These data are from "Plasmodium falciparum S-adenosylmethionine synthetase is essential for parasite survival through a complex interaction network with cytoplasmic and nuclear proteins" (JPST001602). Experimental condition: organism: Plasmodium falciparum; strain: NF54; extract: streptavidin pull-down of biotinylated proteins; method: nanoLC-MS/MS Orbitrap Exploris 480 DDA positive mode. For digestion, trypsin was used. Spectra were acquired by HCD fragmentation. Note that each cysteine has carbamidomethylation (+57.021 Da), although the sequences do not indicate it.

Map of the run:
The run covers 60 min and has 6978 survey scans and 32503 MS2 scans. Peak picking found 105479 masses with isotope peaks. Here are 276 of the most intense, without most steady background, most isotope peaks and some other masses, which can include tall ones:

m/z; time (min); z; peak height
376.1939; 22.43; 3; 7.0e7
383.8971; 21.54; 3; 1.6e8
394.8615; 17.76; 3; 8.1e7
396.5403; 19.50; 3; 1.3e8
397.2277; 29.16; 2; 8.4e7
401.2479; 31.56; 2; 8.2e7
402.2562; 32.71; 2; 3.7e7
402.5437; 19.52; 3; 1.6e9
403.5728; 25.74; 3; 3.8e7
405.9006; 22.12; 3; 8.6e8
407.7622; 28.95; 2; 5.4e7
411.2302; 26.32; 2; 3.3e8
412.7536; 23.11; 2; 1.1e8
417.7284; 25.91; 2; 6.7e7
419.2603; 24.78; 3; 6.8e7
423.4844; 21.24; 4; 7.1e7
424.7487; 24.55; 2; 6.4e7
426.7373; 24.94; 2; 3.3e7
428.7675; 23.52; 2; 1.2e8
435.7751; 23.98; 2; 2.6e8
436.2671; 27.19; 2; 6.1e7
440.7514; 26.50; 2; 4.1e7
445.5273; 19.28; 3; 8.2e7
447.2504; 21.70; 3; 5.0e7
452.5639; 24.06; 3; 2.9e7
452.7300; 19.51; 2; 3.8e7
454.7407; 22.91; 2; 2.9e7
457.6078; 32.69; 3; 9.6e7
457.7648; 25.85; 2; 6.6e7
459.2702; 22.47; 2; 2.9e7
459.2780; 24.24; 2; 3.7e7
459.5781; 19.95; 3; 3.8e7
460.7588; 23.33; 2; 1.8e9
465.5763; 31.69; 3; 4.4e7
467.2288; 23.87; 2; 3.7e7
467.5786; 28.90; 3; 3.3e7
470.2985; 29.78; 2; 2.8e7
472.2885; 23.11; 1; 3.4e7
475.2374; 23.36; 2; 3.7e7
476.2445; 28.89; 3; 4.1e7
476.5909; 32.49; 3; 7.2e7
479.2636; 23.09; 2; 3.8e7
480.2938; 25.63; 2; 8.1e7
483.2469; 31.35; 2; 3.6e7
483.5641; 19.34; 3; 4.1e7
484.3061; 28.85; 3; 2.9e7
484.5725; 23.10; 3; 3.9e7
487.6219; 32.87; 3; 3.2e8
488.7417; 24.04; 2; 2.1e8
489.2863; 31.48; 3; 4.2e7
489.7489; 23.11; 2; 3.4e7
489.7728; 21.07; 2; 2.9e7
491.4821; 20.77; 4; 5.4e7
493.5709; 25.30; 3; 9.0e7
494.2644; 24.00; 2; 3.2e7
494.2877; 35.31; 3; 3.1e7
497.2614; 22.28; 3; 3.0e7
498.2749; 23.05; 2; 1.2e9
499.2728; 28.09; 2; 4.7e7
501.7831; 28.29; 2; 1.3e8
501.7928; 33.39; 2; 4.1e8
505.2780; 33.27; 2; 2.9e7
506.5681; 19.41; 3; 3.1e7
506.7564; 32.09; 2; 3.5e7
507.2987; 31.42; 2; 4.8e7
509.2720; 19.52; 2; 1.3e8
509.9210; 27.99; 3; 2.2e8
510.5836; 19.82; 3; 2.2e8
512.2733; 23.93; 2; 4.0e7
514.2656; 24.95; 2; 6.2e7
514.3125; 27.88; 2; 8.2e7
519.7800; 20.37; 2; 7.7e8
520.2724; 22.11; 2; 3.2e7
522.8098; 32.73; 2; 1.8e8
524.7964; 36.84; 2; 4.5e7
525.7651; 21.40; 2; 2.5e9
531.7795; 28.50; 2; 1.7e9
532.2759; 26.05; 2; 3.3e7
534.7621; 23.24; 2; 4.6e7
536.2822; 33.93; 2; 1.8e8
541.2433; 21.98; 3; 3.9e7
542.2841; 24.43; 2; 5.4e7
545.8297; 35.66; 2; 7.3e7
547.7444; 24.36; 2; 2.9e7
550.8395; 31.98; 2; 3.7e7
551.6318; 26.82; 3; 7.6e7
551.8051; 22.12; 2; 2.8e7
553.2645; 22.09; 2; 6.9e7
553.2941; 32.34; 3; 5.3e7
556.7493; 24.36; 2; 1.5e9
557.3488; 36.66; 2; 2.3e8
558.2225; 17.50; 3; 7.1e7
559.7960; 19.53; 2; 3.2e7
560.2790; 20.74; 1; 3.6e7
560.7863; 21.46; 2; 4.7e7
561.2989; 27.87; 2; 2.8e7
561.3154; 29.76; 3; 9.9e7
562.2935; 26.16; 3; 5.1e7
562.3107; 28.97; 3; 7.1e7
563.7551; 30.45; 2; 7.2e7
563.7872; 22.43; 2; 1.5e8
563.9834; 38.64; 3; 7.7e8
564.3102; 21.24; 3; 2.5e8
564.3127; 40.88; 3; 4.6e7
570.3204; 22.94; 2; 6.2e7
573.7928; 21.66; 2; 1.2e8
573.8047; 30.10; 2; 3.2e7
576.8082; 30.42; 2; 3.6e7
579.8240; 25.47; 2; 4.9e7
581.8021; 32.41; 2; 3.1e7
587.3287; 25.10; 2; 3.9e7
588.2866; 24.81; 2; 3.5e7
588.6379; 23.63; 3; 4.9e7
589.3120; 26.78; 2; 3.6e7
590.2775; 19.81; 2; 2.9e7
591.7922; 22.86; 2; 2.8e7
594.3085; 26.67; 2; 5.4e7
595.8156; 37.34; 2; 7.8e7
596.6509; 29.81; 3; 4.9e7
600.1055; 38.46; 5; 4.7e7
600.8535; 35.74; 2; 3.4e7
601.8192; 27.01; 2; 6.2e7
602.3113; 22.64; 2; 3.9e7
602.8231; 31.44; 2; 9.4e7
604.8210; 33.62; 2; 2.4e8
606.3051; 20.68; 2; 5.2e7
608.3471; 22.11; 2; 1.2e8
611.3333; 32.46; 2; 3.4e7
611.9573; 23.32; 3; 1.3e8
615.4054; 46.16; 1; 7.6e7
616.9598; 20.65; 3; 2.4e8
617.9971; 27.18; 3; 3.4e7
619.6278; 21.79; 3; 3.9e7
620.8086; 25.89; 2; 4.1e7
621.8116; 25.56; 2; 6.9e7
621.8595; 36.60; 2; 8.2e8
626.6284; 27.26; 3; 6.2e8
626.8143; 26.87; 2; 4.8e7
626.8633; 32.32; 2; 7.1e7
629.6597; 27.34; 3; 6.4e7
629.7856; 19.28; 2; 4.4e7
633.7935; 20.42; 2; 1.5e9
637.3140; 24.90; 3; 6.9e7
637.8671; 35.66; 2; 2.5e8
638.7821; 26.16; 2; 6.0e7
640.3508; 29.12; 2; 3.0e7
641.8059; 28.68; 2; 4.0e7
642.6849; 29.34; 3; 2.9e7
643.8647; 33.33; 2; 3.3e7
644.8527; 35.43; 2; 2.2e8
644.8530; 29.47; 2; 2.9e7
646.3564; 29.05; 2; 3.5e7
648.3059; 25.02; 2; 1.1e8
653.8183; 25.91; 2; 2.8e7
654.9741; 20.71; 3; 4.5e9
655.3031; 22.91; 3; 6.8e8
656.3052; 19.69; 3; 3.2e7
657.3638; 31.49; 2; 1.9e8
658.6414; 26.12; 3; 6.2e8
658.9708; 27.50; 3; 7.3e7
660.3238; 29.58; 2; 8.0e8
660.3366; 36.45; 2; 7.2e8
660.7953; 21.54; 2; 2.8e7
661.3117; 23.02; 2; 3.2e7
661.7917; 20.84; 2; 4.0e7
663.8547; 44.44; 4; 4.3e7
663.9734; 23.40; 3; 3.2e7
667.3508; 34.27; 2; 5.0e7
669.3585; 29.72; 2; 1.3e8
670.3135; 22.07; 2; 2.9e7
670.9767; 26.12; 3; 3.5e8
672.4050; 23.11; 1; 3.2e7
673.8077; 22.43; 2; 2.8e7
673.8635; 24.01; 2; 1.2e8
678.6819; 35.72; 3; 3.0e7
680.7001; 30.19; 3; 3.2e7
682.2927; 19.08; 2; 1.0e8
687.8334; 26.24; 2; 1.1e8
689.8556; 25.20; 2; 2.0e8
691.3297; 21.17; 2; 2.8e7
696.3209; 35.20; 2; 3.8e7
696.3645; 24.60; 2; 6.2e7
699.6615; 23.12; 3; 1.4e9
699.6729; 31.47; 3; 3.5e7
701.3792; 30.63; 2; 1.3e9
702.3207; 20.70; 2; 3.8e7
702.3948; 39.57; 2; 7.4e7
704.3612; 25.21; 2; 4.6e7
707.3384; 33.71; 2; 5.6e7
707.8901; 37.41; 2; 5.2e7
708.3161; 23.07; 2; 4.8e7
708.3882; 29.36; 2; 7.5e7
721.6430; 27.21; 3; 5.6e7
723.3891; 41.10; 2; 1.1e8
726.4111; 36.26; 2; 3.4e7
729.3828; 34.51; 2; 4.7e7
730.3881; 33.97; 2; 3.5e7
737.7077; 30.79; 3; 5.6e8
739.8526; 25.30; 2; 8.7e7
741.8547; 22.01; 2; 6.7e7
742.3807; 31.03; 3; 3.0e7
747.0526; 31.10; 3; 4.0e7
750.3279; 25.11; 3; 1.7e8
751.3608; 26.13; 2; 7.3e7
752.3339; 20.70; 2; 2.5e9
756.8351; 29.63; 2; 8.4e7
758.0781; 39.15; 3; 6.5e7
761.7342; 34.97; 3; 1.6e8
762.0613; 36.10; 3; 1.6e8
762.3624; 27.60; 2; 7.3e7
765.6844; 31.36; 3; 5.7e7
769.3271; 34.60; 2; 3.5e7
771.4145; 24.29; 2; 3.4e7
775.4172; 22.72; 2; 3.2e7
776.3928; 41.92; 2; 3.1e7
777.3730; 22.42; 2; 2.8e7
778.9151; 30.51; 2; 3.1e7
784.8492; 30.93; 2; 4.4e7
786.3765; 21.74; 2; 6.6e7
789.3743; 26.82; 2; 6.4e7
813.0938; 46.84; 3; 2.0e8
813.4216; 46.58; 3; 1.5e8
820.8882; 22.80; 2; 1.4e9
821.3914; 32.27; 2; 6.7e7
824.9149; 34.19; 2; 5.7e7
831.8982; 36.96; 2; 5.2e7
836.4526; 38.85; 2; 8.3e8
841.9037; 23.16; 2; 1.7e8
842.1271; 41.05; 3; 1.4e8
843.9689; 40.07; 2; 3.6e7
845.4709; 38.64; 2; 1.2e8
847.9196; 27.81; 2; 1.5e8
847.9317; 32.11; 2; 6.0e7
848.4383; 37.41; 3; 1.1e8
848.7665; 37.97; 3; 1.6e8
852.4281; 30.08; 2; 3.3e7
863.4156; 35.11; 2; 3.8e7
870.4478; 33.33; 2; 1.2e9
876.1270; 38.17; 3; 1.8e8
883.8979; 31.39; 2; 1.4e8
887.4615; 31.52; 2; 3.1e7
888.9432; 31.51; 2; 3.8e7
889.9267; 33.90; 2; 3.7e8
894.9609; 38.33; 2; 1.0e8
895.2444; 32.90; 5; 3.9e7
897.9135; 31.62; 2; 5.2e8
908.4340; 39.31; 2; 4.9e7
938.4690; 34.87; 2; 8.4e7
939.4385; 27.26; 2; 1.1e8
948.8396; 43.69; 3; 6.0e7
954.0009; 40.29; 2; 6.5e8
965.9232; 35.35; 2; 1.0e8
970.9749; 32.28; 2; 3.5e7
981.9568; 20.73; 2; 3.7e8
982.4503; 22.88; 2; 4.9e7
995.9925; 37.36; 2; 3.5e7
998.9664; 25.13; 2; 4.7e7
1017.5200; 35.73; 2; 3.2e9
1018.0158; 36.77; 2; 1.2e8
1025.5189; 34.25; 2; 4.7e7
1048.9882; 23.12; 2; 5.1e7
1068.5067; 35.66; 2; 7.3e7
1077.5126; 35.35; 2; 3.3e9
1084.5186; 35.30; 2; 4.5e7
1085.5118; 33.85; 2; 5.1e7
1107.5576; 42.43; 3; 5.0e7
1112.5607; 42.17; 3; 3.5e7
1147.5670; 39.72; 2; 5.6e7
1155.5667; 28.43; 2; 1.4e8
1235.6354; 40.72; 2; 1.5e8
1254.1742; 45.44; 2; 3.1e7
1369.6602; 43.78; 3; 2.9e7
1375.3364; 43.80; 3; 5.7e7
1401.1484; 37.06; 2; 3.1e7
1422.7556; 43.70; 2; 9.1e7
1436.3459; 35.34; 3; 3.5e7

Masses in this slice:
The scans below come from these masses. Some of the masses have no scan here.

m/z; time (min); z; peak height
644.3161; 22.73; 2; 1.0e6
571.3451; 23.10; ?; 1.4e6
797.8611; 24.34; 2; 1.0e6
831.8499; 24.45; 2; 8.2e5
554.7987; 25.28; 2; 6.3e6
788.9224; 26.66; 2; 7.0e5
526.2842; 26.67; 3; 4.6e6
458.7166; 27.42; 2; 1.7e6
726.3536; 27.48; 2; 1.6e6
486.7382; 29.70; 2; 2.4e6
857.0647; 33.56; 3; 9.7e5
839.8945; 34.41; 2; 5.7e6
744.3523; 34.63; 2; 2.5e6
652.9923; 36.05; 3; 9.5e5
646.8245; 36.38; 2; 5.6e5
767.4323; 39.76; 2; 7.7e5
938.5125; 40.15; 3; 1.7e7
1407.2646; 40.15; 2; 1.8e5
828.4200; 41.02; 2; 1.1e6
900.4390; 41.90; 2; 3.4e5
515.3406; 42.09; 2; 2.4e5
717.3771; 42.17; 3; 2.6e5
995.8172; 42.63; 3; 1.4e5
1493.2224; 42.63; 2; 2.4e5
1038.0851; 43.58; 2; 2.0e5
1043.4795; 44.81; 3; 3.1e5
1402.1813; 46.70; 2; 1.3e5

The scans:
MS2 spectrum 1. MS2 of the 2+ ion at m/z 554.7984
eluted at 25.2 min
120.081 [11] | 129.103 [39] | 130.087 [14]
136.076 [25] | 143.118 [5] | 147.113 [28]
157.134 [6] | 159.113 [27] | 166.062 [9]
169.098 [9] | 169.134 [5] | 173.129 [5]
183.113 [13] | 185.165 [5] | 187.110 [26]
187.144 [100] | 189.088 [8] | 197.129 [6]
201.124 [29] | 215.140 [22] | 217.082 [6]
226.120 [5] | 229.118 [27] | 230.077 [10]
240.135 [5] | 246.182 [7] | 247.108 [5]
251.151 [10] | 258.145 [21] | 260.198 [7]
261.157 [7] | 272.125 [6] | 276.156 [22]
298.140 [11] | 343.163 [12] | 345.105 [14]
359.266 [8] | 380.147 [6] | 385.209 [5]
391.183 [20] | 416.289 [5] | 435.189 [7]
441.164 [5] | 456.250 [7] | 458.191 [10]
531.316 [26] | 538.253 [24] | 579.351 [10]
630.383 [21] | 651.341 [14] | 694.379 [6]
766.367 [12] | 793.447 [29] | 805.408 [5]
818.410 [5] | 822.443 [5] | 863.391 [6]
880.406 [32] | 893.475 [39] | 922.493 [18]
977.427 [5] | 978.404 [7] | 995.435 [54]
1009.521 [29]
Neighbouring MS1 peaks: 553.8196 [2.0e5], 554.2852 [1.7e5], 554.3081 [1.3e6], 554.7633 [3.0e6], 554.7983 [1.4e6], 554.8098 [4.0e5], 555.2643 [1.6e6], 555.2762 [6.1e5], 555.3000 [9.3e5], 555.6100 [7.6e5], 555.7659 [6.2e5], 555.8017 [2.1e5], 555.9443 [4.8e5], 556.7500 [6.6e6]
Ion assignments: y1+ 147.113; y2+ 246.182; y3+ 359.266; y5+ 531.316; y6+ 630.383; y7+ 793.447; y8+ 922.493; y9+ 1009.521; b2+ 187.110; y1-H2O+ 129.103; y1-NH3+ 130.087; b2-H2O+ 169.098; b3-H2O+ 298.140; a2+ 159.113; int. VGD 272.125; int. SEY 380.147; int. VGDI 385.209; int. YVGD 435.189; immonium Y 136.076
Best match: VSEYVGDIVK
Chance of being right: 99%
Probable second peptide in the scan: IDNDLFDEK [z=2] - b2+ 229.118; y2+ 276.156; b3+ 343.163; y3+ 391.183; b4+ 458.191; y4+ 538.253; y5+ 651.341; y6+ 766.367; y7+ 880.406; y8+ 995.435

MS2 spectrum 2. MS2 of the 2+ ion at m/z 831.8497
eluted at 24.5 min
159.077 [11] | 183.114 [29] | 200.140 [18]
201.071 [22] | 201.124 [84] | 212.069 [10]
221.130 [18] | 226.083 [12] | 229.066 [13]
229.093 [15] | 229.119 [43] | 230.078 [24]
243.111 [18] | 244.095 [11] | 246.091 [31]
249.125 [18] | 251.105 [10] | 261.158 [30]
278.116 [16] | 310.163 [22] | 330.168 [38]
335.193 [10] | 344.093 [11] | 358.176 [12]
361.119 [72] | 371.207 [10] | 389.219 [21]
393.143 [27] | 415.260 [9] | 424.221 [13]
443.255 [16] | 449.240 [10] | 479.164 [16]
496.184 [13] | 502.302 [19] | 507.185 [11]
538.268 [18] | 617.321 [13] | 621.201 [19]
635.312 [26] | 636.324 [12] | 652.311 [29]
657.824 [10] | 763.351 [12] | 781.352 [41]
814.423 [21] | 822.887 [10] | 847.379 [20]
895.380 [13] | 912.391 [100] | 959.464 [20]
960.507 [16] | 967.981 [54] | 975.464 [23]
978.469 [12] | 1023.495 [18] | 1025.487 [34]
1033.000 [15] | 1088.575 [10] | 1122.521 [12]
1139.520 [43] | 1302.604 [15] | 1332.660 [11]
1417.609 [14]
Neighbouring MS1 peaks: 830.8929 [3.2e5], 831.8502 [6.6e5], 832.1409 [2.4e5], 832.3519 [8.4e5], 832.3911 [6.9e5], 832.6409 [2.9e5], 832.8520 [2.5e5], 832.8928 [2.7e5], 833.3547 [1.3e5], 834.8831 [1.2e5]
Ion assignments: y3+ 424.221; y4+ 538.268; y5+ 652.311; y6+ 781.352; y7+ 912.391; y8+ 1025.487; y9+ 1139.520; y11+ 1417.609; b2+ 246.091; b3+ 361.119; y6-H2O+ 763.351; b2-NH3+ 229.066; b3-NH3+ 344.093; b5-NH3+ 621.201; int. NDY 393.143; int. NDYN 507.185
Best match: MNDYNIMENNNYK
Chance of being right: 99%

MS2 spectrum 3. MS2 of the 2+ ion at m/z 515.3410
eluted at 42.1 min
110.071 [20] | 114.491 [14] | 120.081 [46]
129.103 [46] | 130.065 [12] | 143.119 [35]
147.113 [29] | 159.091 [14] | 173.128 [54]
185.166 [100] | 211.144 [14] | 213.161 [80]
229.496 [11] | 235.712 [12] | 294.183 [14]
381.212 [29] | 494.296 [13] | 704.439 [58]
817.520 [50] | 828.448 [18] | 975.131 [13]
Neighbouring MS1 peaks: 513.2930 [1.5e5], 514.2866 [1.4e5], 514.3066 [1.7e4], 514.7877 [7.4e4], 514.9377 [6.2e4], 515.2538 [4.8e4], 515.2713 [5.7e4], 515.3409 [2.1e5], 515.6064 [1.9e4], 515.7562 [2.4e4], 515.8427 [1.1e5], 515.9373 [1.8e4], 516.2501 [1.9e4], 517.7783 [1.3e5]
Ion assignments: y1+ 147.113; y2+ 294.183; y3+ 381.212; y4+ 494.296; y6+ 704.439; y7+ 817.520; b2+ 213.161; y1-H2O+ 129.103; a2+ 185.166; int. LP 211.144; immonium F 120.081
Best match: IVLPLISFK
Chance of being right: 99%

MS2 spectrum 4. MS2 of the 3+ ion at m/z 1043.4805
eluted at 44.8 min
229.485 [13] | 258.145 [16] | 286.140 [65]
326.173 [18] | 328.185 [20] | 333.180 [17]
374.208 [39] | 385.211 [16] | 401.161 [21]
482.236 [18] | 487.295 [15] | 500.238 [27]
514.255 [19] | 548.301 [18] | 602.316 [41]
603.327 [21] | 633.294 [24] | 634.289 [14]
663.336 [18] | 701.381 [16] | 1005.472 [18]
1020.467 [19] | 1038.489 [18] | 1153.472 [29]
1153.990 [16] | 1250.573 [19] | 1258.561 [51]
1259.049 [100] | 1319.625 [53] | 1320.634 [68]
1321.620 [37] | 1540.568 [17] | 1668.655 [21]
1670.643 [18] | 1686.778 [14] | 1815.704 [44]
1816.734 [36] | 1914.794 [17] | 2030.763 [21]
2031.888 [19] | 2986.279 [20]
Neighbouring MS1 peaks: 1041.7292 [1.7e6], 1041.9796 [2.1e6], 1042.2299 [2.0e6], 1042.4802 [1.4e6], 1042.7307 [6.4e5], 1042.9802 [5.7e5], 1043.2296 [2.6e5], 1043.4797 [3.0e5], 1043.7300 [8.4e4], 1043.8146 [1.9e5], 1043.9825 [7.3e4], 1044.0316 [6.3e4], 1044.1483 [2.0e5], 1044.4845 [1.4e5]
Ion assignments: y3+ 333.180; y5+ 548.301; y6+ 663.336; y14+ 1668.655; y15+ 1815.704; y16+ 1914.794; y19++ 1153.472; y21++ 1258.561; b3+ 286.140; b4+ 385.211; b5+ 500.238; a3+ 258.145; int. DIP 326.173; int. DLV 328.185; int. PLY 374.208; int. IPLY 487.295; int. PLYLD 602.316
Best match: GDLVDIPLYLDVFEENEEMEDDSKGEK
Chance of being right: 90%

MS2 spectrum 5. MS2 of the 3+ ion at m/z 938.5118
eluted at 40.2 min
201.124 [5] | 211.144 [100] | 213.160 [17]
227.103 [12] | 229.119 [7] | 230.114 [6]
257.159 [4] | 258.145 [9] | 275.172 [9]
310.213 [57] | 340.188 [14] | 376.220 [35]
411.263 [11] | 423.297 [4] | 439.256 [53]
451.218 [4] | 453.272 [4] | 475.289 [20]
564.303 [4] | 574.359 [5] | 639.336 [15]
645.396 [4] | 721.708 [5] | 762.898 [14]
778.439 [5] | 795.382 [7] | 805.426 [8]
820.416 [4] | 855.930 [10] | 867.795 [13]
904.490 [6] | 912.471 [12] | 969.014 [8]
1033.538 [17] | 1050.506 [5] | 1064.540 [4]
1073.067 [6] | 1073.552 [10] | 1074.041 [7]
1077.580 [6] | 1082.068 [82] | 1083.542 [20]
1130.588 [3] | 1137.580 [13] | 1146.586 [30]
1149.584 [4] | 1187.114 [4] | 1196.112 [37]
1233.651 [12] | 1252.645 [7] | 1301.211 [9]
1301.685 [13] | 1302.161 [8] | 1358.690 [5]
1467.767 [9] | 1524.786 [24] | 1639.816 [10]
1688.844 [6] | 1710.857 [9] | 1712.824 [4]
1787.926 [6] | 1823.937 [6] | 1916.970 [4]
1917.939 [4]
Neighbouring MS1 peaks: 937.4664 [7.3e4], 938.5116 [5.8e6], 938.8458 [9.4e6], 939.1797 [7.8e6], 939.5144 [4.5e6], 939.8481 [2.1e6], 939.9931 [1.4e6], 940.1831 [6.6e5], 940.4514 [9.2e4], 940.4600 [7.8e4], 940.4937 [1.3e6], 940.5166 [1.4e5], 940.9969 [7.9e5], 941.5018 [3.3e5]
Ion assignments: y2+ 275.172; y3+ 376.220; y4+ 475.289; y5+ 574.359; y6+ 645.396; y7+ 805.426; y8+ 904.490; y9+ 1033.538; y11+ 1233.651; y13+ 1467.767; y14+ 1524.786; y14++ 762.898; y15+ 1639.816; y15++ 820.416; y16+ 1710.857; y16++ 855.930; y17+ 1823.937; y17++ 912.471; y18++ 969.014; y20++ 1082.068; y21++ 1146.586; y22++ 1196.112; y24+++ 867.795; b2+ 213.160; b3+ 310.213; b4+ 423.297; y2-H2O+ 257.159; y2-NH3+ 258.145; y20-H2O++ 1073.067; y20-NH3++ 1073.552; y21-H2O++ 1137.580; y22-H2O++ 1187.114; int. SI 201.124; int. PI 211.144; int. EP 227.103; int. VE 229.119; int. TQ 230.114; int. PEI 340.188; int. PIVE 439.256; int. PEIL 453.272; int. PEILAD 639.336
Best match: LVPIVEPEILADGPHSIEVCAVVTQK
Chance of being right: 99%

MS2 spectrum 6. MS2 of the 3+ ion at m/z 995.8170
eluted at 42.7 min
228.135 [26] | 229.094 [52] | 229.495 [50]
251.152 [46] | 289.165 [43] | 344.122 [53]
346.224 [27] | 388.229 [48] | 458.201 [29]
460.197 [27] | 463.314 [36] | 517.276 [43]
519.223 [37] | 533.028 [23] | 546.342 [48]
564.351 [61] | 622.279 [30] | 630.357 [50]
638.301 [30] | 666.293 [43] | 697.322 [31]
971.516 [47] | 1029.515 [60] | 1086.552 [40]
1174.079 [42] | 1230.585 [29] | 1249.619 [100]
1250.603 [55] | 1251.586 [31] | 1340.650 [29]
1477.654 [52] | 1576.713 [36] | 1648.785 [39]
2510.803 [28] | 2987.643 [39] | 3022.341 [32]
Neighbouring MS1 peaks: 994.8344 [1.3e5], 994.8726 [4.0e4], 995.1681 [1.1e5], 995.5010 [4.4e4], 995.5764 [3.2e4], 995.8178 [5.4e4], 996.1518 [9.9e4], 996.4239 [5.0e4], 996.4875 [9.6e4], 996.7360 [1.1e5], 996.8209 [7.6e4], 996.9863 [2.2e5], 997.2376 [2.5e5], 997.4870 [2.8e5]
Ion assignments: y2+ 289.165; y3+ 388.229; y4+ 517.276; y5+ 630.357; y8+ 971.516; y9+ 1086.552; y10+ 1249.619; b2+ 229.094; b3+ 344.122
Best match: NNDINILNEYQEYIYDNNILEVNR
Chance of being right: 90%

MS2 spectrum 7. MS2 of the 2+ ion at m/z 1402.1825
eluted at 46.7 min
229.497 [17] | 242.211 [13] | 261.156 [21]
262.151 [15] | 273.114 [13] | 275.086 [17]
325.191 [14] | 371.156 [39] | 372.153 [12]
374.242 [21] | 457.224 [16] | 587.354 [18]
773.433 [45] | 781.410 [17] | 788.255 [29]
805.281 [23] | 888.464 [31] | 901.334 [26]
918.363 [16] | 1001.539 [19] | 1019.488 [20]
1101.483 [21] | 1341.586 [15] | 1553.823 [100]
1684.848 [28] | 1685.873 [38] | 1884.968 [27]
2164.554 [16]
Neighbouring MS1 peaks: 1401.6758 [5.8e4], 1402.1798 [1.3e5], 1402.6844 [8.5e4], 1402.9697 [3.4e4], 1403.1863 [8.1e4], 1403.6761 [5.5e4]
Ion assignments: y2+ 261.156; y3+ 374.242; y5+ 587.354; y6+ 773.433; y7+ 888.464; y8+ 1001.539; y13+ 1553.823; y14+ 1684.848; y16+ 1884.968; b7+ 805.281; b8+ 918.363; b7-NH3+ 788.255; b8-NH3+ 901.334
Best match: NTGECNEISLMPINDLIDWNVINK picked at isotope +1
Chance of being right: 90%

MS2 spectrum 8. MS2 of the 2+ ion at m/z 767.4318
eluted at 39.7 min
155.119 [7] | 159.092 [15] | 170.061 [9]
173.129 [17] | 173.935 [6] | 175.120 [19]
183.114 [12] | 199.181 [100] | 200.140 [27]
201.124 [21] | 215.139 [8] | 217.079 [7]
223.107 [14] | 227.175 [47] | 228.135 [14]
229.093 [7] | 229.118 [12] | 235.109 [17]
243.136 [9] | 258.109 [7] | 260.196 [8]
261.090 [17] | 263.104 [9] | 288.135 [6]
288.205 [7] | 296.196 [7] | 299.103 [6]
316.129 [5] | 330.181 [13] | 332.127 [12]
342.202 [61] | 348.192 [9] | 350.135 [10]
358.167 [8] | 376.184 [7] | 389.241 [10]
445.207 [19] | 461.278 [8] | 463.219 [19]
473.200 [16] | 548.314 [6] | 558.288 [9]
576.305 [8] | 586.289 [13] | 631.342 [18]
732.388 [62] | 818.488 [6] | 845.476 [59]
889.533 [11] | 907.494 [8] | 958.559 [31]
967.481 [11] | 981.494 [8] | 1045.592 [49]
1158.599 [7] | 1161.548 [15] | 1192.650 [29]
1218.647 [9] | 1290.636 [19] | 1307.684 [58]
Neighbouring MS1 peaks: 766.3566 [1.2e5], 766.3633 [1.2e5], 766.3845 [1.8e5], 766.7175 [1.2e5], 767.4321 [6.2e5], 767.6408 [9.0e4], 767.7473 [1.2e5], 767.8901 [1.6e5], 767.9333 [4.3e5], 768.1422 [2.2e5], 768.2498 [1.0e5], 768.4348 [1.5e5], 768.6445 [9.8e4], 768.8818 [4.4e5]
Ion assignments: y2+ 260.196; y3+ 389.241; y5+ 631.342; y6+ 732.388; y7+ 845.476; y8+ 958.559; y9+ 1045.592; y10+ 1192.650; y11+ 1307.684; b2+ 227.175; b3+ 342.202; b5+ 576.305; b5-H2O+ 558.288; a2+ 199.181; int. SL-CO 173.129; int. SL-H2O 183.114; int. SL 201.124; int. LT 215.139; int. LD 229.118; int. FS 235.109; int. EI 243.136; int. QE 258.109; int. DF 263.104; int. FSL-H2O 330.181; int. DFS-H2O 332.127; int. FSL 348.192; int. DFS 350.135; int. LDF 376.184; int. FSLL 461.278; int. LDFS 463.219; int. TNQE 473.200
Best match: LLDFSLLTNQEIK
Chance of being right: 99%

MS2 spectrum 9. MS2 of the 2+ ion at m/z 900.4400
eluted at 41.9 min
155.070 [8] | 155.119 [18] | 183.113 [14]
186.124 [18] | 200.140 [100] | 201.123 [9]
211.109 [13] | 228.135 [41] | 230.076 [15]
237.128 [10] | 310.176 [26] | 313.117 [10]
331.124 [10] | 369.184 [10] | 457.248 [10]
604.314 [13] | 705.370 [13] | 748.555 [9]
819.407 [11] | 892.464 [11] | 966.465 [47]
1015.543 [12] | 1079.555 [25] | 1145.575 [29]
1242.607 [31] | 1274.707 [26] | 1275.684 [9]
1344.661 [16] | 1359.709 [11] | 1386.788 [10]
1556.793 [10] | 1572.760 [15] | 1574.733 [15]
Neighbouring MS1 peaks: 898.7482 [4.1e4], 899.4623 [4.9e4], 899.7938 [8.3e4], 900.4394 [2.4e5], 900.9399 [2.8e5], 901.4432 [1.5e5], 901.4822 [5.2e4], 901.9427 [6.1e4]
Ion assignments: y2+ 310.176; y3+ 457.248; y4+ 604.314; y5+ 705.370; y6+ 819.407; y7+ 966.465; y8+ 1079.555; y9+ 1242.607; y12+ 1572.760; b2+ 228.135; b2-NH3+ 211.109; a2+ 200.140; int. ND 230.076; int. NDT-H2O 313.117; int. NDT 331.124
Best match: NLNDTYIFNTFFYK
Chance of being right: 99%

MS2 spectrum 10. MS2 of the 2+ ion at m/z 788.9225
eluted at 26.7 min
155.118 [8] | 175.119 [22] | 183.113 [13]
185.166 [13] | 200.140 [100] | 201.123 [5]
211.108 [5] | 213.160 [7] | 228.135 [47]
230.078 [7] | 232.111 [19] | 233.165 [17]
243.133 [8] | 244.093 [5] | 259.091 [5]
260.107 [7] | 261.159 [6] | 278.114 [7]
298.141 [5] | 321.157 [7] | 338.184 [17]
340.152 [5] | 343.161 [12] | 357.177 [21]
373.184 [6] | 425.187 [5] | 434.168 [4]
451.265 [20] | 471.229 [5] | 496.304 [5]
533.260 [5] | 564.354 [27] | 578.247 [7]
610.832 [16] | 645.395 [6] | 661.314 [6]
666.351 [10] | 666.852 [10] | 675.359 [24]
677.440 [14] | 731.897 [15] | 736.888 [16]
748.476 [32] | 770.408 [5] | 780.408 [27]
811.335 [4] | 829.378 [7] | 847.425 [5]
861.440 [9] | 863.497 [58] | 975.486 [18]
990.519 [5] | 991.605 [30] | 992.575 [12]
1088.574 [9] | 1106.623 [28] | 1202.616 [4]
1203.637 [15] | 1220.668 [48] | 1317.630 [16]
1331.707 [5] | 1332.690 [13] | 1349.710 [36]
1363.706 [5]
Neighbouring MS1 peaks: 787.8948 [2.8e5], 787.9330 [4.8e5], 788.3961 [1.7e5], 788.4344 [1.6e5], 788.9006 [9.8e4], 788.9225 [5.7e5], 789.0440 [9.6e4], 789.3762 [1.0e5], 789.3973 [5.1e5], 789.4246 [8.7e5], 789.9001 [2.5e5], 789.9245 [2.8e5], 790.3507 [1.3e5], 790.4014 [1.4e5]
Ion assignments: y1+ 175.119; y2+ 338.184; y3+ 451.265; y4+ 564.354; y5+ 677.440; y6+ 748.476; y7+ 863.497; y8+ 991.605; y8++ 496.304; y9+ 1106.623; y10+ 1220.668; y10++ 610.832; y11+ 1349.710; y11++ 675.359; y12++ 731.897; b2+ 228.135; b3+ 357.177; b4+ 471.229; b7+ 829.378; y2-NH3+ 321.157; y10-NH3+ 1203.637; y11-H2O+ 1331.707; y11-NH3+ 1332.690; y11-H2O++ 666.351; y11-NH3++ 666.852; b2-NH3+ 211.108; b3-NH3+ 340.152; a2+ 200.140; parent-NH3++ 780.408; int. ND 230.078; int. LE 243.133; int. EN 244.093
Best match: NLENDKDAIIIYR
Chance of being right: 99%

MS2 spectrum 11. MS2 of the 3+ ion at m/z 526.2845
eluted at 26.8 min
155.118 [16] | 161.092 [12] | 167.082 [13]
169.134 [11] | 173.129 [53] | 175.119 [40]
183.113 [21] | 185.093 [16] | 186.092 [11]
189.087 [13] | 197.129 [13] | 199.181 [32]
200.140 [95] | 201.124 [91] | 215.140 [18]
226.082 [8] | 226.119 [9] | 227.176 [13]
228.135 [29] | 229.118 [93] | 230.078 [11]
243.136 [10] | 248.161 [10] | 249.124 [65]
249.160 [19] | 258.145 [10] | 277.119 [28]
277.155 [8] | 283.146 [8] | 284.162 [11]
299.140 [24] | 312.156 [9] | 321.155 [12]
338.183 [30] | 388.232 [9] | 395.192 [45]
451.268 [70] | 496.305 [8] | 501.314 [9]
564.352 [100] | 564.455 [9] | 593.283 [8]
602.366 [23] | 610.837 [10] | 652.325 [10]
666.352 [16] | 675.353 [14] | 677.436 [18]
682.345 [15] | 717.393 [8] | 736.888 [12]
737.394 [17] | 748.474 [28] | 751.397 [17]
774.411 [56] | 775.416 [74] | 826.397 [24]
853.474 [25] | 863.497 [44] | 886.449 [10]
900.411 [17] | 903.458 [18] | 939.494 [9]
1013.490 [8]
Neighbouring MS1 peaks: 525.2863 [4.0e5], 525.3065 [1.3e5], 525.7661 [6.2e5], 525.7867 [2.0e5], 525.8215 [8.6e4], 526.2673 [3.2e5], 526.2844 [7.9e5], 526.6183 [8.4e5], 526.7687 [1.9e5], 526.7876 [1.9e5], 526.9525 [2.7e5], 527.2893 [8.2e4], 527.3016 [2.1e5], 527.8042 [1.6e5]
The same neutral mass as scan 10, in a different charge state and at about the same time. The peaks in common include that scan's y3+, y4+, y5+, y6+, y7+, y8++, y10++ and y11++.
Ion assignments: y1+ 175.119; y2+ 338.183; y3+ 451.268; y4+ 564.352; y5+ 677.436; y6+ 748.474; y7+ 863.497; y8++ 496.305; y10++ 610.837; y11++ 675.353; b2+ 228.135; b8+ 900.411; b9+ 1013.490; y2-NH3+ 321.155; y11-H2O++ 666.352; a2+ 200.140
Best match: NLENDKDAIIIYR
Chance of being right: 99%
Probable second peptide in the scan: FEGDTLVNR [z=2] - b2+ 277.119; y3+ 388.232; y4+ 501.314; y5+ 602.366; y6+ 717.393; y7+ 774.411; y8+ 903.458

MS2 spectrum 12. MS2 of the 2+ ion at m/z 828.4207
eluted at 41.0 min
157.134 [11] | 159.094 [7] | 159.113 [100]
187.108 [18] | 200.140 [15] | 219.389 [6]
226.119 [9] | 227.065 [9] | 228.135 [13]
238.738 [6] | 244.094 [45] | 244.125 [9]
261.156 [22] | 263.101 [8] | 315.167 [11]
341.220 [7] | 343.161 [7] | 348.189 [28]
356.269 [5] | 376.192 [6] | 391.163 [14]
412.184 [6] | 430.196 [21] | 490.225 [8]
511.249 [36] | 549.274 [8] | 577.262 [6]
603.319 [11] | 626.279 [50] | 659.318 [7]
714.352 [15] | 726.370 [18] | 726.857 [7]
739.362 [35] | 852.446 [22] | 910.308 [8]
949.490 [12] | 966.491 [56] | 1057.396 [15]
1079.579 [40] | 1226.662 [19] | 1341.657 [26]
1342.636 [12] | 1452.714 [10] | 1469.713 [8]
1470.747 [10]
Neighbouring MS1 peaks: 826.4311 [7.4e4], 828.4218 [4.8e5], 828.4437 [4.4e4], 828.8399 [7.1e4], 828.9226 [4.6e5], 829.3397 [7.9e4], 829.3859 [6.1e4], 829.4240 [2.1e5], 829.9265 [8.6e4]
Ion assignments: y2+ 261.156; y3+ 348.189; y4+ 511.249; y5+ 626.279; y6+ 739.362; y7+ 852.446; y8+ 966.491; y9+ 1079.579; y11+ 1341.657; y12+ 1469.713; b2+ 187.108; b3+ 315.167; b4+ 430.196; b5+ 577.262; y12-NH3+ 1452.714; y12-H2O++ 726.370; y12-NH3++ 726.857; b4-H2O+ 412.184; a2+ 159.113; int. VQ-CO 200.140; int. VQ 228.135; int. QD 244.094; int. DF 263.101; int. LNL 341.220; int. VQD 343.161; int. QDF 391.163
Best match: SVQDFLNLIDYSNK
Chance of being right: 99%

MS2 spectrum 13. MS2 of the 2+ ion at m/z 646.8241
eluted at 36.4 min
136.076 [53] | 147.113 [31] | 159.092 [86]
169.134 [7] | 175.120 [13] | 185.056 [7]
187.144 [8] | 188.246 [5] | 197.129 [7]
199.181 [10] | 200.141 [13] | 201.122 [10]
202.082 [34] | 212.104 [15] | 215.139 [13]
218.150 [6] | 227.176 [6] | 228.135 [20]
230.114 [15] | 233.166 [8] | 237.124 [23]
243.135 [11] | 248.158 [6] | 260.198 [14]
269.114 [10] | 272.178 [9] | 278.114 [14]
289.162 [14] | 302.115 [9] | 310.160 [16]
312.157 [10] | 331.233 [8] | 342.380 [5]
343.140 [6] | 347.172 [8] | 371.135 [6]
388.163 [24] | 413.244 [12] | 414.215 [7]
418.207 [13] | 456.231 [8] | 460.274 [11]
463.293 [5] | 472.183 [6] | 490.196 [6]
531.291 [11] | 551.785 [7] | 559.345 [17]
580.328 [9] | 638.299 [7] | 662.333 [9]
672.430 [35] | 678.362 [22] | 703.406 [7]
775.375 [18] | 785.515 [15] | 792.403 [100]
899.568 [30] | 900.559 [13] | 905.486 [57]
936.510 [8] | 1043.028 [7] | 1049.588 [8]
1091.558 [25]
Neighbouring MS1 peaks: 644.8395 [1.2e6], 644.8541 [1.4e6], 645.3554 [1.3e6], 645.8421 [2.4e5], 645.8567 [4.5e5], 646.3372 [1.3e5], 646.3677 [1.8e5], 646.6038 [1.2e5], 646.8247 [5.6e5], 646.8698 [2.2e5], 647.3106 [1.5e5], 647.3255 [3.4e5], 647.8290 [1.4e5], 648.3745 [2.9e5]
Ion assignments: y1+ 175.120; y2+ 289.162; y3+ 418.207; y4+ 531.291; y5+ 678.362; y6+ 792.403; y7+ 905.486; y8+ 1091.558; b2+ 202.082; b3+ 388.163; y6-NH3+ 775.375; b2-NH3+ 185.056; b3-NH3+ 371.135; int. IN-CO 200.141; int. LE-CO 215.139; int. IN 228.135; int. LE 243.135; int. NWI 414.215; immonium W 159.092
Best match: SNWINFLENR
Chance of being right: 99%

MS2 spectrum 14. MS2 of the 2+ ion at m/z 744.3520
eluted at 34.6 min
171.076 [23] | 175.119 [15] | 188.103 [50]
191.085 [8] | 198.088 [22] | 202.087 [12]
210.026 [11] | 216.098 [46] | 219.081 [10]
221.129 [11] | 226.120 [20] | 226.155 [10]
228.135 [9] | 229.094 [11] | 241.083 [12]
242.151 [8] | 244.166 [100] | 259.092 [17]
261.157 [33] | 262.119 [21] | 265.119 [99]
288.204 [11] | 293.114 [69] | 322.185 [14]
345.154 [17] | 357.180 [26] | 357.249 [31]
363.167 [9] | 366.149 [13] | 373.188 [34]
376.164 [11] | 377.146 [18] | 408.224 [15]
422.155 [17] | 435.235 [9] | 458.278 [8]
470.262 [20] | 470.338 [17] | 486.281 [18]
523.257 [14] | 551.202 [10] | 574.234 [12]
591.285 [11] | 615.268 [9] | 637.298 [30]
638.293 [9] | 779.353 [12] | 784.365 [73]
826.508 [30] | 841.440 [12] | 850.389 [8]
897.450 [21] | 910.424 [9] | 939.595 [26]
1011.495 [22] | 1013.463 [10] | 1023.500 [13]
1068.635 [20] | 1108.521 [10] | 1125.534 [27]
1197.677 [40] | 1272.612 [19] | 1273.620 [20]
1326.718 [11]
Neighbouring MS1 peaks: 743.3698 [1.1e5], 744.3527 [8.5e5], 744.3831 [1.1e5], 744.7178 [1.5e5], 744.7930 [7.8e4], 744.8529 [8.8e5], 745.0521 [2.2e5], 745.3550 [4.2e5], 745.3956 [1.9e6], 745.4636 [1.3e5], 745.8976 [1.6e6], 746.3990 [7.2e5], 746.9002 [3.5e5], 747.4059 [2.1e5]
Ion assignments: y2+ 261.157; y3+ 408.224; y4+ 523.257; y5+ 637.298; y6+ 784.365; y7+ 897.450; y8+ 1011.495; y9+ 1125.534; y10+ 1272.612; b2+ 216.098; b3+ 363.167; y9-NH3+ 1108.521; b2-H2O+ 198.088; b3-H2O+ 345.154; b5-NH3+ 574.234; a2+ 188.103; int. FNN 376.164; int. FND 377.146; y10+ iso1 1273.620
Best match: NTFNNIFNDFNK
Chance of being right: 99%

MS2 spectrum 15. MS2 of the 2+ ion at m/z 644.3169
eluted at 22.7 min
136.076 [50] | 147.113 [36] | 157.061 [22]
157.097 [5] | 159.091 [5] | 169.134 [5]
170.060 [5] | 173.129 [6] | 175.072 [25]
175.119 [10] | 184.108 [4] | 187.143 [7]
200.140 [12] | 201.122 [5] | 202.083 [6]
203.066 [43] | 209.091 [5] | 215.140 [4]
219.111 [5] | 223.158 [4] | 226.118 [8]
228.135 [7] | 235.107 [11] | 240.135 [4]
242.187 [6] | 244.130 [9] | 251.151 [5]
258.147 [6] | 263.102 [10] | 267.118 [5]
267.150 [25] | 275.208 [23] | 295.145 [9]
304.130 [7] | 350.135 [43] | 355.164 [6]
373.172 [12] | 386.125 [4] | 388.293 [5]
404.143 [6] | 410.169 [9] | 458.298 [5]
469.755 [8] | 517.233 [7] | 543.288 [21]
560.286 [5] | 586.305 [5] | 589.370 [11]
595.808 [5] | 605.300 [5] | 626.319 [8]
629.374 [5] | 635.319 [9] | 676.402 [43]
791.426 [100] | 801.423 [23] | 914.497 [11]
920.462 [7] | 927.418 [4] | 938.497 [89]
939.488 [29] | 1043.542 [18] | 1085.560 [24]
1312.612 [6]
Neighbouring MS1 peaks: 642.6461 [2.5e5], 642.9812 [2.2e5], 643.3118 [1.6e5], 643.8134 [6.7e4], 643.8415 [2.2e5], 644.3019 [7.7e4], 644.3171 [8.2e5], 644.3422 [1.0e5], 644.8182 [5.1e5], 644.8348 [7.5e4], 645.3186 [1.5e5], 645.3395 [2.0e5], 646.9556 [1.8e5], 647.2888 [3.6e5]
Ion assignments: y1+ 147.113; y2+ 275.208; y3+ 388.293; y5+ 589.370; y6+ 676.402; y7+ 791.426; y8+ 938.497; y8++ 469.755; y9+ 1085.560; y9++ 543.288; b2+ 203.066; b3+ 350.135; a2+ 175.072; parent-H2O++ 635.319; int. NI-CO 200.140; int. SN 202.083; int. NI 228.135; int. DF-CO 235.107; int. IK 242.187; int. DF 263.102; int. FF-CO 267.150; int. FF 295.145; int. DSSN 404.143; int. DFF 410.169
Best match: SDFFDSSNIKK
Chance of being right: 99%

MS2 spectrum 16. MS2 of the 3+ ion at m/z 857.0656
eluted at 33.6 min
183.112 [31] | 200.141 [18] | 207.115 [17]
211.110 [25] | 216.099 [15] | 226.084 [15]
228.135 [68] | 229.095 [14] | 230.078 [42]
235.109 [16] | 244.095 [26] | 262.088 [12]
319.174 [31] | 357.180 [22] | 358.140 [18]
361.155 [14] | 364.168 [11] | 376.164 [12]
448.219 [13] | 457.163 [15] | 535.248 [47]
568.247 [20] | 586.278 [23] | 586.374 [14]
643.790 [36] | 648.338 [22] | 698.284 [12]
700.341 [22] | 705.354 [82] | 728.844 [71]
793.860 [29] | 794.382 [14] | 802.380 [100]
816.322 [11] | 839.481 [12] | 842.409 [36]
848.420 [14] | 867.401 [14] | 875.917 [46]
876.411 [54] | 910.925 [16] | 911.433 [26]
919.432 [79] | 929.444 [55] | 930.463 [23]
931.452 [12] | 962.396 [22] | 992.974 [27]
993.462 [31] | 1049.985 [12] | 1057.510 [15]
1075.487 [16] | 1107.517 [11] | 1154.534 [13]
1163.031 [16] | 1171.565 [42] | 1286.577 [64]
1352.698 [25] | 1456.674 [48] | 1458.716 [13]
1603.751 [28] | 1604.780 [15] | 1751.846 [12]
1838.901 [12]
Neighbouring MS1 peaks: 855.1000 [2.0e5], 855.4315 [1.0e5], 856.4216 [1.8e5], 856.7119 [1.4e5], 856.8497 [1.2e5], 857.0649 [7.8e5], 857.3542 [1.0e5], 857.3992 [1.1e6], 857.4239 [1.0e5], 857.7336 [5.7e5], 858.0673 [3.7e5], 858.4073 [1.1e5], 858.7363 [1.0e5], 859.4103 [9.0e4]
Ion assignments: y3+ 319.174; y4+ 448.219; y5+ 535.248; y6+ 648.338; y7+ 705.354; y8+ 842.409; y9+ 929.444; y10+ 1057.510; y11+ 1171.565; y11++ 586.278; y12+ 1286.577; y12++ 643.790; y13++ 700.341; y14+ 1456.674; y14++ 728.844; y15+ 1603.751; y15++ 802.380; y16++ 875.917; y17++ 919.432; y18++ 992.974; y19++ 1049.985; b2+ 228.135; b3+ 357.180; b21++ 1154.534; y4-NH3++ 216.099; y9-H2O+ 911.433; y15-NH3++ 793.860; y16-NH3++ 867.401; y17-NH3++ 910.925; y21-NH3++ 1163.031; b2-NH3+ 211.110; b5-NH3+ 568.247; a2+ 200.141; int. FS-CO 207.115; int. NE-H2O 226.084; int. NN 229.095; int. DN 230.078; int. FS 235.109; int. NE 244.095; int. NNF 376.164; y16++ iso1 876.411
Best match: LNENNFSFFGIDNQSHGLSEGSR
Chance of being right: 99%

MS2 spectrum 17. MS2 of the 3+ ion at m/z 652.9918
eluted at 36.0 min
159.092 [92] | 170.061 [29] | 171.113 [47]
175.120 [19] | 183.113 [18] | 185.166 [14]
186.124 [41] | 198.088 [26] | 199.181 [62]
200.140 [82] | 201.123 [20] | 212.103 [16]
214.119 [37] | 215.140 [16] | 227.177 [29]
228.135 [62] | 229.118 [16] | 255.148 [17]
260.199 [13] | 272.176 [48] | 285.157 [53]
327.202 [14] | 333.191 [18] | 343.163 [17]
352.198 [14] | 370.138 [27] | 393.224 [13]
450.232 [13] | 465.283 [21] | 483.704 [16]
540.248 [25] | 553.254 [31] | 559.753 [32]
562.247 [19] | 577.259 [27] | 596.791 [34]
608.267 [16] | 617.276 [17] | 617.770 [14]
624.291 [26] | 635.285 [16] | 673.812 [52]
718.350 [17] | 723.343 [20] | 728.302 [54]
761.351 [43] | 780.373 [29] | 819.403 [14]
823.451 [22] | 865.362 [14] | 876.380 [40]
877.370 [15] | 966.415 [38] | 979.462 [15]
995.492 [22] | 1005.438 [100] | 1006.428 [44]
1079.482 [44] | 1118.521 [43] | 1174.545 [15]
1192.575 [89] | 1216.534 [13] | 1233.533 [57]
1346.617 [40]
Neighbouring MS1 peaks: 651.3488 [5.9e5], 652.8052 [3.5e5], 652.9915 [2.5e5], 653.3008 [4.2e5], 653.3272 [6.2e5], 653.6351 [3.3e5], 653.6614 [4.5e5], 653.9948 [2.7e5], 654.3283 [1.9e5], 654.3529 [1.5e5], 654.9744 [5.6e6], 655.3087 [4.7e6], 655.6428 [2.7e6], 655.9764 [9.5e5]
Ion assignments: y1+ 175.120; y3+ 393.224; y4+ 553.254; y5+ 624.291; y6+ 761.351; y7+ 876.380; y9+ 1118.521; y9++ 559.753; y10+ 1233.533; y10++ 617.276; y11+ 1346.617; y11++ 673.812; y12++ 723.343; y13++ 780.373; b2+ 171.113; b3+ 285.157; y10-H2O++ 608.267; int. INV 327.202
Best match: GLNINVLDIEDHACFAR
Chance of being right: 99%

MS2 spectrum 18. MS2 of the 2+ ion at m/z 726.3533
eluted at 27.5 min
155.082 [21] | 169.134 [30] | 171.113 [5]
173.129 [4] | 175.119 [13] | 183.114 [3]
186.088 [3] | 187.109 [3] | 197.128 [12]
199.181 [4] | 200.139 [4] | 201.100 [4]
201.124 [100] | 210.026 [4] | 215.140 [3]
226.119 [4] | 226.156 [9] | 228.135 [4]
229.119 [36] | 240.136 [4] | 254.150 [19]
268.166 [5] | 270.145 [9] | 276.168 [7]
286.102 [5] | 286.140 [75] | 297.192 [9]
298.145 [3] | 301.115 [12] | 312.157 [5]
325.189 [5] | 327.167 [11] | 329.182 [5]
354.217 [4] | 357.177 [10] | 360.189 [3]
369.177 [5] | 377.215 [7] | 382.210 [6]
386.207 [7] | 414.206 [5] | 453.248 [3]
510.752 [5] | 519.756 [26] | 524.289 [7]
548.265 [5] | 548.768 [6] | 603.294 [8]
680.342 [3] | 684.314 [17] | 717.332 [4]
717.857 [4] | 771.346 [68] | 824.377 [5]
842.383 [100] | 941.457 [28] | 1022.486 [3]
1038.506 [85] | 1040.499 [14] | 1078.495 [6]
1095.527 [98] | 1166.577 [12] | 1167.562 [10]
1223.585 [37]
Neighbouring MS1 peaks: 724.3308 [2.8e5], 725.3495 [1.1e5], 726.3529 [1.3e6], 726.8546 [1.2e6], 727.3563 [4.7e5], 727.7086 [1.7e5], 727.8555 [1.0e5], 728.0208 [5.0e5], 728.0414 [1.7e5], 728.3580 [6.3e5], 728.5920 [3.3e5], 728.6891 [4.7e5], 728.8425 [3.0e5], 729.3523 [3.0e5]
Ion assignments: y1+ 175.119; y2+ 276.168; y3+ 377.215; y4+ 524.289; y5+ 684.314; y6+ 771.346; y7+ 842.383; y8+ 941.457; y9+ 1038.506; y9++ 519.756; y10+ 1095.527; y10++ 548.265; y12+ 1223.585; b2+ 229.119; b3+ 286.140; b4+ 357.177; y3-NH3+ 360.189; y7-H2O+ 824.377; y9-H2O++ 510.752; y10-NH3+ 1078.495; y12-H2O++ 603.294; a2+ 201.124; a4+ 329.182; int. GP 155.082; int. PV-CO 169.134; int. IG 171.113; int. GAG 186.088; int. PV 197.128; int. AGP 226.119; int. GPV 254.150; int. PVA 268.166; int. AGPV 325.189; y10++ iso1 548.768
Best match: DIGAGPVASCFTTR
Chance of being right: 99%

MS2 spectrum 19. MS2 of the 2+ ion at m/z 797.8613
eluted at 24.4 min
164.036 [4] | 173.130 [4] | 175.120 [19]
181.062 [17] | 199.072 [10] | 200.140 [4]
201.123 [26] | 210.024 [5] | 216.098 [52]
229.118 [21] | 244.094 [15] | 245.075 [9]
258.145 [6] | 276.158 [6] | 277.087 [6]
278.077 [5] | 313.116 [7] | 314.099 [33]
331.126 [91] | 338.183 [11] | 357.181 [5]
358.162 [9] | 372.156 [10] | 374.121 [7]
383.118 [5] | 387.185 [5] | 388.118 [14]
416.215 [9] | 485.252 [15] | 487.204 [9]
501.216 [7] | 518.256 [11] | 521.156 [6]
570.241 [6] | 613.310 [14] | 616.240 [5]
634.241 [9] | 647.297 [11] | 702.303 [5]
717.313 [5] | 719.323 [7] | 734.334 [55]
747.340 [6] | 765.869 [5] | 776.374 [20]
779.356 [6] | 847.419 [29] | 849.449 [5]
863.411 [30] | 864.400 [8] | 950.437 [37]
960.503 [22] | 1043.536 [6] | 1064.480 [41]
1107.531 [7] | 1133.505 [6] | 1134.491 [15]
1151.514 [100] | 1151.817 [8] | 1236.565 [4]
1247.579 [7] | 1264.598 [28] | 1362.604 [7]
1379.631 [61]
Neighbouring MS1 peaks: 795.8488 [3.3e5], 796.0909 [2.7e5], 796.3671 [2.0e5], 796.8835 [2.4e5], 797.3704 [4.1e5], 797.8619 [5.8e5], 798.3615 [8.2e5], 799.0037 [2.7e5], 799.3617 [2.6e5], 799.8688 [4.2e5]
Ion assignments: y1+ 175.120; y2+ 338.183; y3+ 485.252; y4+ 613.310; y5+ 776.374; y6+ 863.411; y7+ 950.437; y8+ 1064.480; y9+ 1151.514; y10+ 1264.598; y11+ 1379.631; b2+ 216.098; b3+ 331.126; y9-H2O+ 1133.505; y9-NH3+ 1134.491; y10-NH3+ 1247.579; y11-NH3+ 1362.604; b2-NH3+ 199.072; b3-H2O+ 313.116; b3-NH3+ 314.099; int. LS-CO 173.130; int. LS 201.123; int. DL 229.118; int. QD 244.094
Best match: SQDLSNSSYQFYR
Chance of being right: 99%

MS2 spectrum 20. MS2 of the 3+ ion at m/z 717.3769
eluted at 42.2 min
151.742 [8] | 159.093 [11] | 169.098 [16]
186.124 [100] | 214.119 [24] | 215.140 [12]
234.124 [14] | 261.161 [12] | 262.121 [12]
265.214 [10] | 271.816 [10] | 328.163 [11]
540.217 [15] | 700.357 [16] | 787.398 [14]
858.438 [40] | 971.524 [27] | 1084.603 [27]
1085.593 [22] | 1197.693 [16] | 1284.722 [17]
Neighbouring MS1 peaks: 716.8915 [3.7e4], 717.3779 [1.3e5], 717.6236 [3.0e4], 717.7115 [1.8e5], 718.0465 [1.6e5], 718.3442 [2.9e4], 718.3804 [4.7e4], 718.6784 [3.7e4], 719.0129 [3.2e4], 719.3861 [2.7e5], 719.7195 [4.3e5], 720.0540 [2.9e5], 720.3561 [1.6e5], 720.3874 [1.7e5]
Ion assignments: y6+ 700.357; y7+ 787.398; y8+ 858.438; y9+ 971.524; y10+ 1084.603; y11+ 1197.693; y12+ 1284.722; b2+ 214.119; b3+ 328.163; a2+ 186.124; int. TL 215.140; int. NF-CO 234.124; int. NF 262.121
Best match: NVNFYDLSILLASHSDTLK
Chance of being right: 99%

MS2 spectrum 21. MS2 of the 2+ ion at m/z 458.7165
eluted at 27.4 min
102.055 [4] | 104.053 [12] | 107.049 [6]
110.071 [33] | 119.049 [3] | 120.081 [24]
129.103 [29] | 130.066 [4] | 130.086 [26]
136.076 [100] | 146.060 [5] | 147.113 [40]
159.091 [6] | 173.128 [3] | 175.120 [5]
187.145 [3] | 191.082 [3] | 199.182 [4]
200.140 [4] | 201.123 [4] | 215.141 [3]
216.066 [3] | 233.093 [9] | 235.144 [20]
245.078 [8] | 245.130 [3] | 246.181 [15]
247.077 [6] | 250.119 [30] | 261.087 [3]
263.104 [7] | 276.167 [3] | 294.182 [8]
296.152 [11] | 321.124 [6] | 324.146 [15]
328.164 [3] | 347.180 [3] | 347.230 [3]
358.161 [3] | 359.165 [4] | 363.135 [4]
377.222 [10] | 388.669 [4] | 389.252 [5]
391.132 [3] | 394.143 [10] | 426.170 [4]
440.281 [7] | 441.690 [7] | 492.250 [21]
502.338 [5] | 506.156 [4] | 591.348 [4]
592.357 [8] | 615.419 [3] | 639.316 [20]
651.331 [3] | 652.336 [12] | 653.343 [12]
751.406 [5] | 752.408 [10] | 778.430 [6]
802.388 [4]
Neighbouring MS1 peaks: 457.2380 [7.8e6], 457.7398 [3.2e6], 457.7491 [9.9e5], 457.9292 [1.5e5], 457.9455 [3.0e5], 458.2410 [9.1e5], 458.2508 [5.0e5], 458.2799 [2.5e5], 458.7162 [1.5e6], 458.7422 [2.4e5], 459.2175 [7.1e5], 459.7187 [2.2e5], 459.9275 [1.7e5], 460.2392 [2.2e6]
Ion assignments: y1+ 147.113; y2+ 246.181; y3+ 377.222; y4+ 492.250; y5+ 639.316; y6+ 802.388; y1-H2O+ 129.103; y1-NH3+ 130.086; b2-NH3+ 261.087; a2+ 250.119; int. DM 247.077; int. FD 263.104; int. FDM 394.143; int. YFD 426.170; immonium M 104.053; immonium F 120.081; immonium Y 136.076
Best match: NYFDMVK
Chance of being right: 99%

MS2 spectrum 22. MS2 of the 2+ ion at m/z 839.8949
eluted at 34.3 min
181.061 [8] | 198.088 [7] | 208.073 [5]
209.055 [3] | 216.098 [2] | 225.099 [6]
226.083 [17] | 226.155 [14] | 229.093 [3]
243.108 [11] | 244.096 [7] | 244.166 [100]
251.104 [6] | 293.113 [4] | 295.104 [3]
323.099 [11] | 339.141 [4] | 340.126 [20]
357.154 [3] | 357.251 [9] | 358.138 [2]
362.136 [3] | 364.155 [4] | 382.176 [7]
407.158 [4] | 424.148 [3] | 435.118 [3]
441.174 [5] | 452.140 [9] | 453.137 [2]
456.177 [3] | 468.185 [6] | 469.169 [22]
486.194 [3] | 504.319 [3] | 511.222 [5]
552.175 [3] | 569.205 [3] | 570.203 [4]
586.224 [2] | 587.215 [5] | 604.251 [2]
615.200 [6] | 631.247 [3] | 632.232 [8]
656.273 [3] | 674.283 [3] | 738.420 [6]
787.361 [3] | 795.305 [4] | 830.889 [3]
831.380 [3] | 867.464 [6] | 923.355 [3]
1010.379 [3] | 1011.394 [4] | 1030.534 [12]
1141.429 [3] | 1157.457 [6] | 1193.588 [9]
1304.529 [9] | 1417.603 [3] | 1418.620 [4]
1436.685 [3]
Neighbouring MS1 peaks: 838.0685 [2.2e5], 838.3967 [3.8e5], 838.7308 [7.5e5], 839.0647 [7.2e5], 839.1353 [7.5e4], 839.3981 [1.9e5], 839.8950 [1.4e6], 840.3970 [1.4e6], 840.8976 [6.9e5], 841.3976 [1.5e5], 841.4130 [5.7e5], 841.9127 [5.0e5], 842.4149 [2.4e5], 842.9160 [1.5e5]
Ion assignments: y2+ 244.166; y3+ 357.251; y4+ 504.319; y6+ 738.420; y7+ 867.464; y8+ 1030.534; y9+ 1193.588; y11+ 1436.685; b2+ 243.108; b3+ 357.154; b4+ 486.194; y2-H2O+ 226.155; b2-H2O+ 225.099; b2-NH3+ 226.083; b3-H2O+ 339.141; b3-NH3+ 340.126; b4-H2O+ 468.185; b4-NH3+ 469.169; b5-H2O+ 631.247; b5-NH3+ 632.232; b6-NH3+ 795.305; b7-H2O+ 923.355; b8-H2O+ 1010.379; b9-H2O+ 1157.457; b10-H2O+ 1304.529; b11-H2O+ 1417.603; parent-H2O++ 830.889; parent-NH3++ 831.380; int. NE-CO 216.098; int. NN 229.093; int. NE 244.096; int. EY 293.113; int. NNE 358.138; int. SFF 382.176; int. NEY 407.158; int. EYY 456.177; int. ESFF 511.222
Best match: QNNEYYESFFIPK
Chance of being right: 99%

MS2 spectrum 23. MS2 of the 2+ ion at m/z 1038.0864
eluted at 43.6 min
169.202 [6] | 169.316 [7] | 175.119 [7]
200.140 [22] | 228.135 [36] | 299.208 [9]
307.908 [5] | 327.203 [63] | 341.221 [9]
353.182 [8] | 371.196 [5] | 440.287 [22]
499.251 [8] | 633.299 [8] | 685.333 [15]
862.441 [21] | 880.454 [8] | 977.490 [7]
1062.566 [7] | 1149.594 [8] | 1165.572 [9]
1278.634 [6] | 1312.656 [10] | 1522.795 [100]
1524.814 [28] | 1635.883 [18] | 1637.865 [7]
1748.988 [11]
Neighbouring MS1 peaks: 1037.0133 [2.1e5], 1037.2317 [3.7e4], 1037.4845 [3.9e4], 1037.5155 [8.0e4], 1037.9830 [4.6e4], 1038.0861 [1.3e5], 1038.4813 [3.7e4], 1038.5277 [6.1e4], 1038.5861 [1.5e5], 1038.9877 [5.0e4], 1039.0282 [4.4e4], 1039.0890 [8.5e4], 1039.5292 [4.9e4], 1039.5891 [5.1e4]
Ion assignments: y1+ 175.119; y7+ 862.441; y9+ 1062.566; y10+ 1149.594; y11+ 1312.656; y13+ 1522.795; y14+ 1635.883; b2+ 228.135; b3+ 327.203; b4+ 440.287; a2+ 200.140; a3+ 299.208
Best match: NLVILPIYSSLPVEYQAR
Chance of being right: 99%

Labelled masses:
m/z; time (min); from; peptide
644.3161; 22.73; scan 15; SDFFDSSNIKK
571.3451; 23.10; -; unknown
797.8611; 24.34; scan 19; SQDLSNSSYQFYR
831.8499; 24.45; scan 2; MNDYNIMENNNYK
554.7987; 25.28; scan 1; VSEYVGDIVK
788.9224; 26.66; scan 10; NLENDKDAIIIYR
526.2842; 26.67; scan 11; NLENDKDAIIIYR
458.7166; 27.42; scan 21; NYFDMVK
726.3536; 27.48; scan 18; DIGAGPVASCFTTR
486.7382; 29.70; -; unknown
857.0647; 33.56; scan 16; LNENNFSFFGIDNQSHGLSEGSR
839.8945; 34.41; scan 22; QNNEYYESFFIPK
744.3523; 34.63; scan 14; NTFNNIFNDFNK
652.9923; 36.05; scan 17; GLNINVLDIEDHACFAR
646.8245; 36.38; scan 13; SNWINFLENR
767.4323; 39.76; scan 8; LLDFSLLTNQEIK
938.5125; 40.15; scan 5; LVPIVEPEILADGPHSIEVCAVVTQK
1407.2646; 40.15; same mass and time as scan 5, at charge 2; LVPIVEPEILADGPHSIEVCAVVTQK
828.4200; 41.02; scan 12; SVQDFLNLIDYSNK
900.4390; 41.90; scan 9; NLNDTYIFNTFFYK
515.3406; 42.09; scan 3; IVLPLISFK
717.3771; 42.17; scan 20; NVNFYDLSILLASHSDTLK
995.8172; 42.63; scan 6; NNDINILNEYQEYIYDNNILEVNR
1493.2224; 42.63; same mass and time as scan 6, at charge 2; NNDINILNEYQEYIYDNNILEVNR
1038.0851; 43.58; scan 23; NLVILPIYSSLPVEYQAR
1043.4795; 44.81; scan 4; GDLVDIPLYLDVFEENEEMEDDSKGEK
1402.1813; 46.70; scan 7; NTGECNEISLMPINDLIDWNVINK picked at isotope +1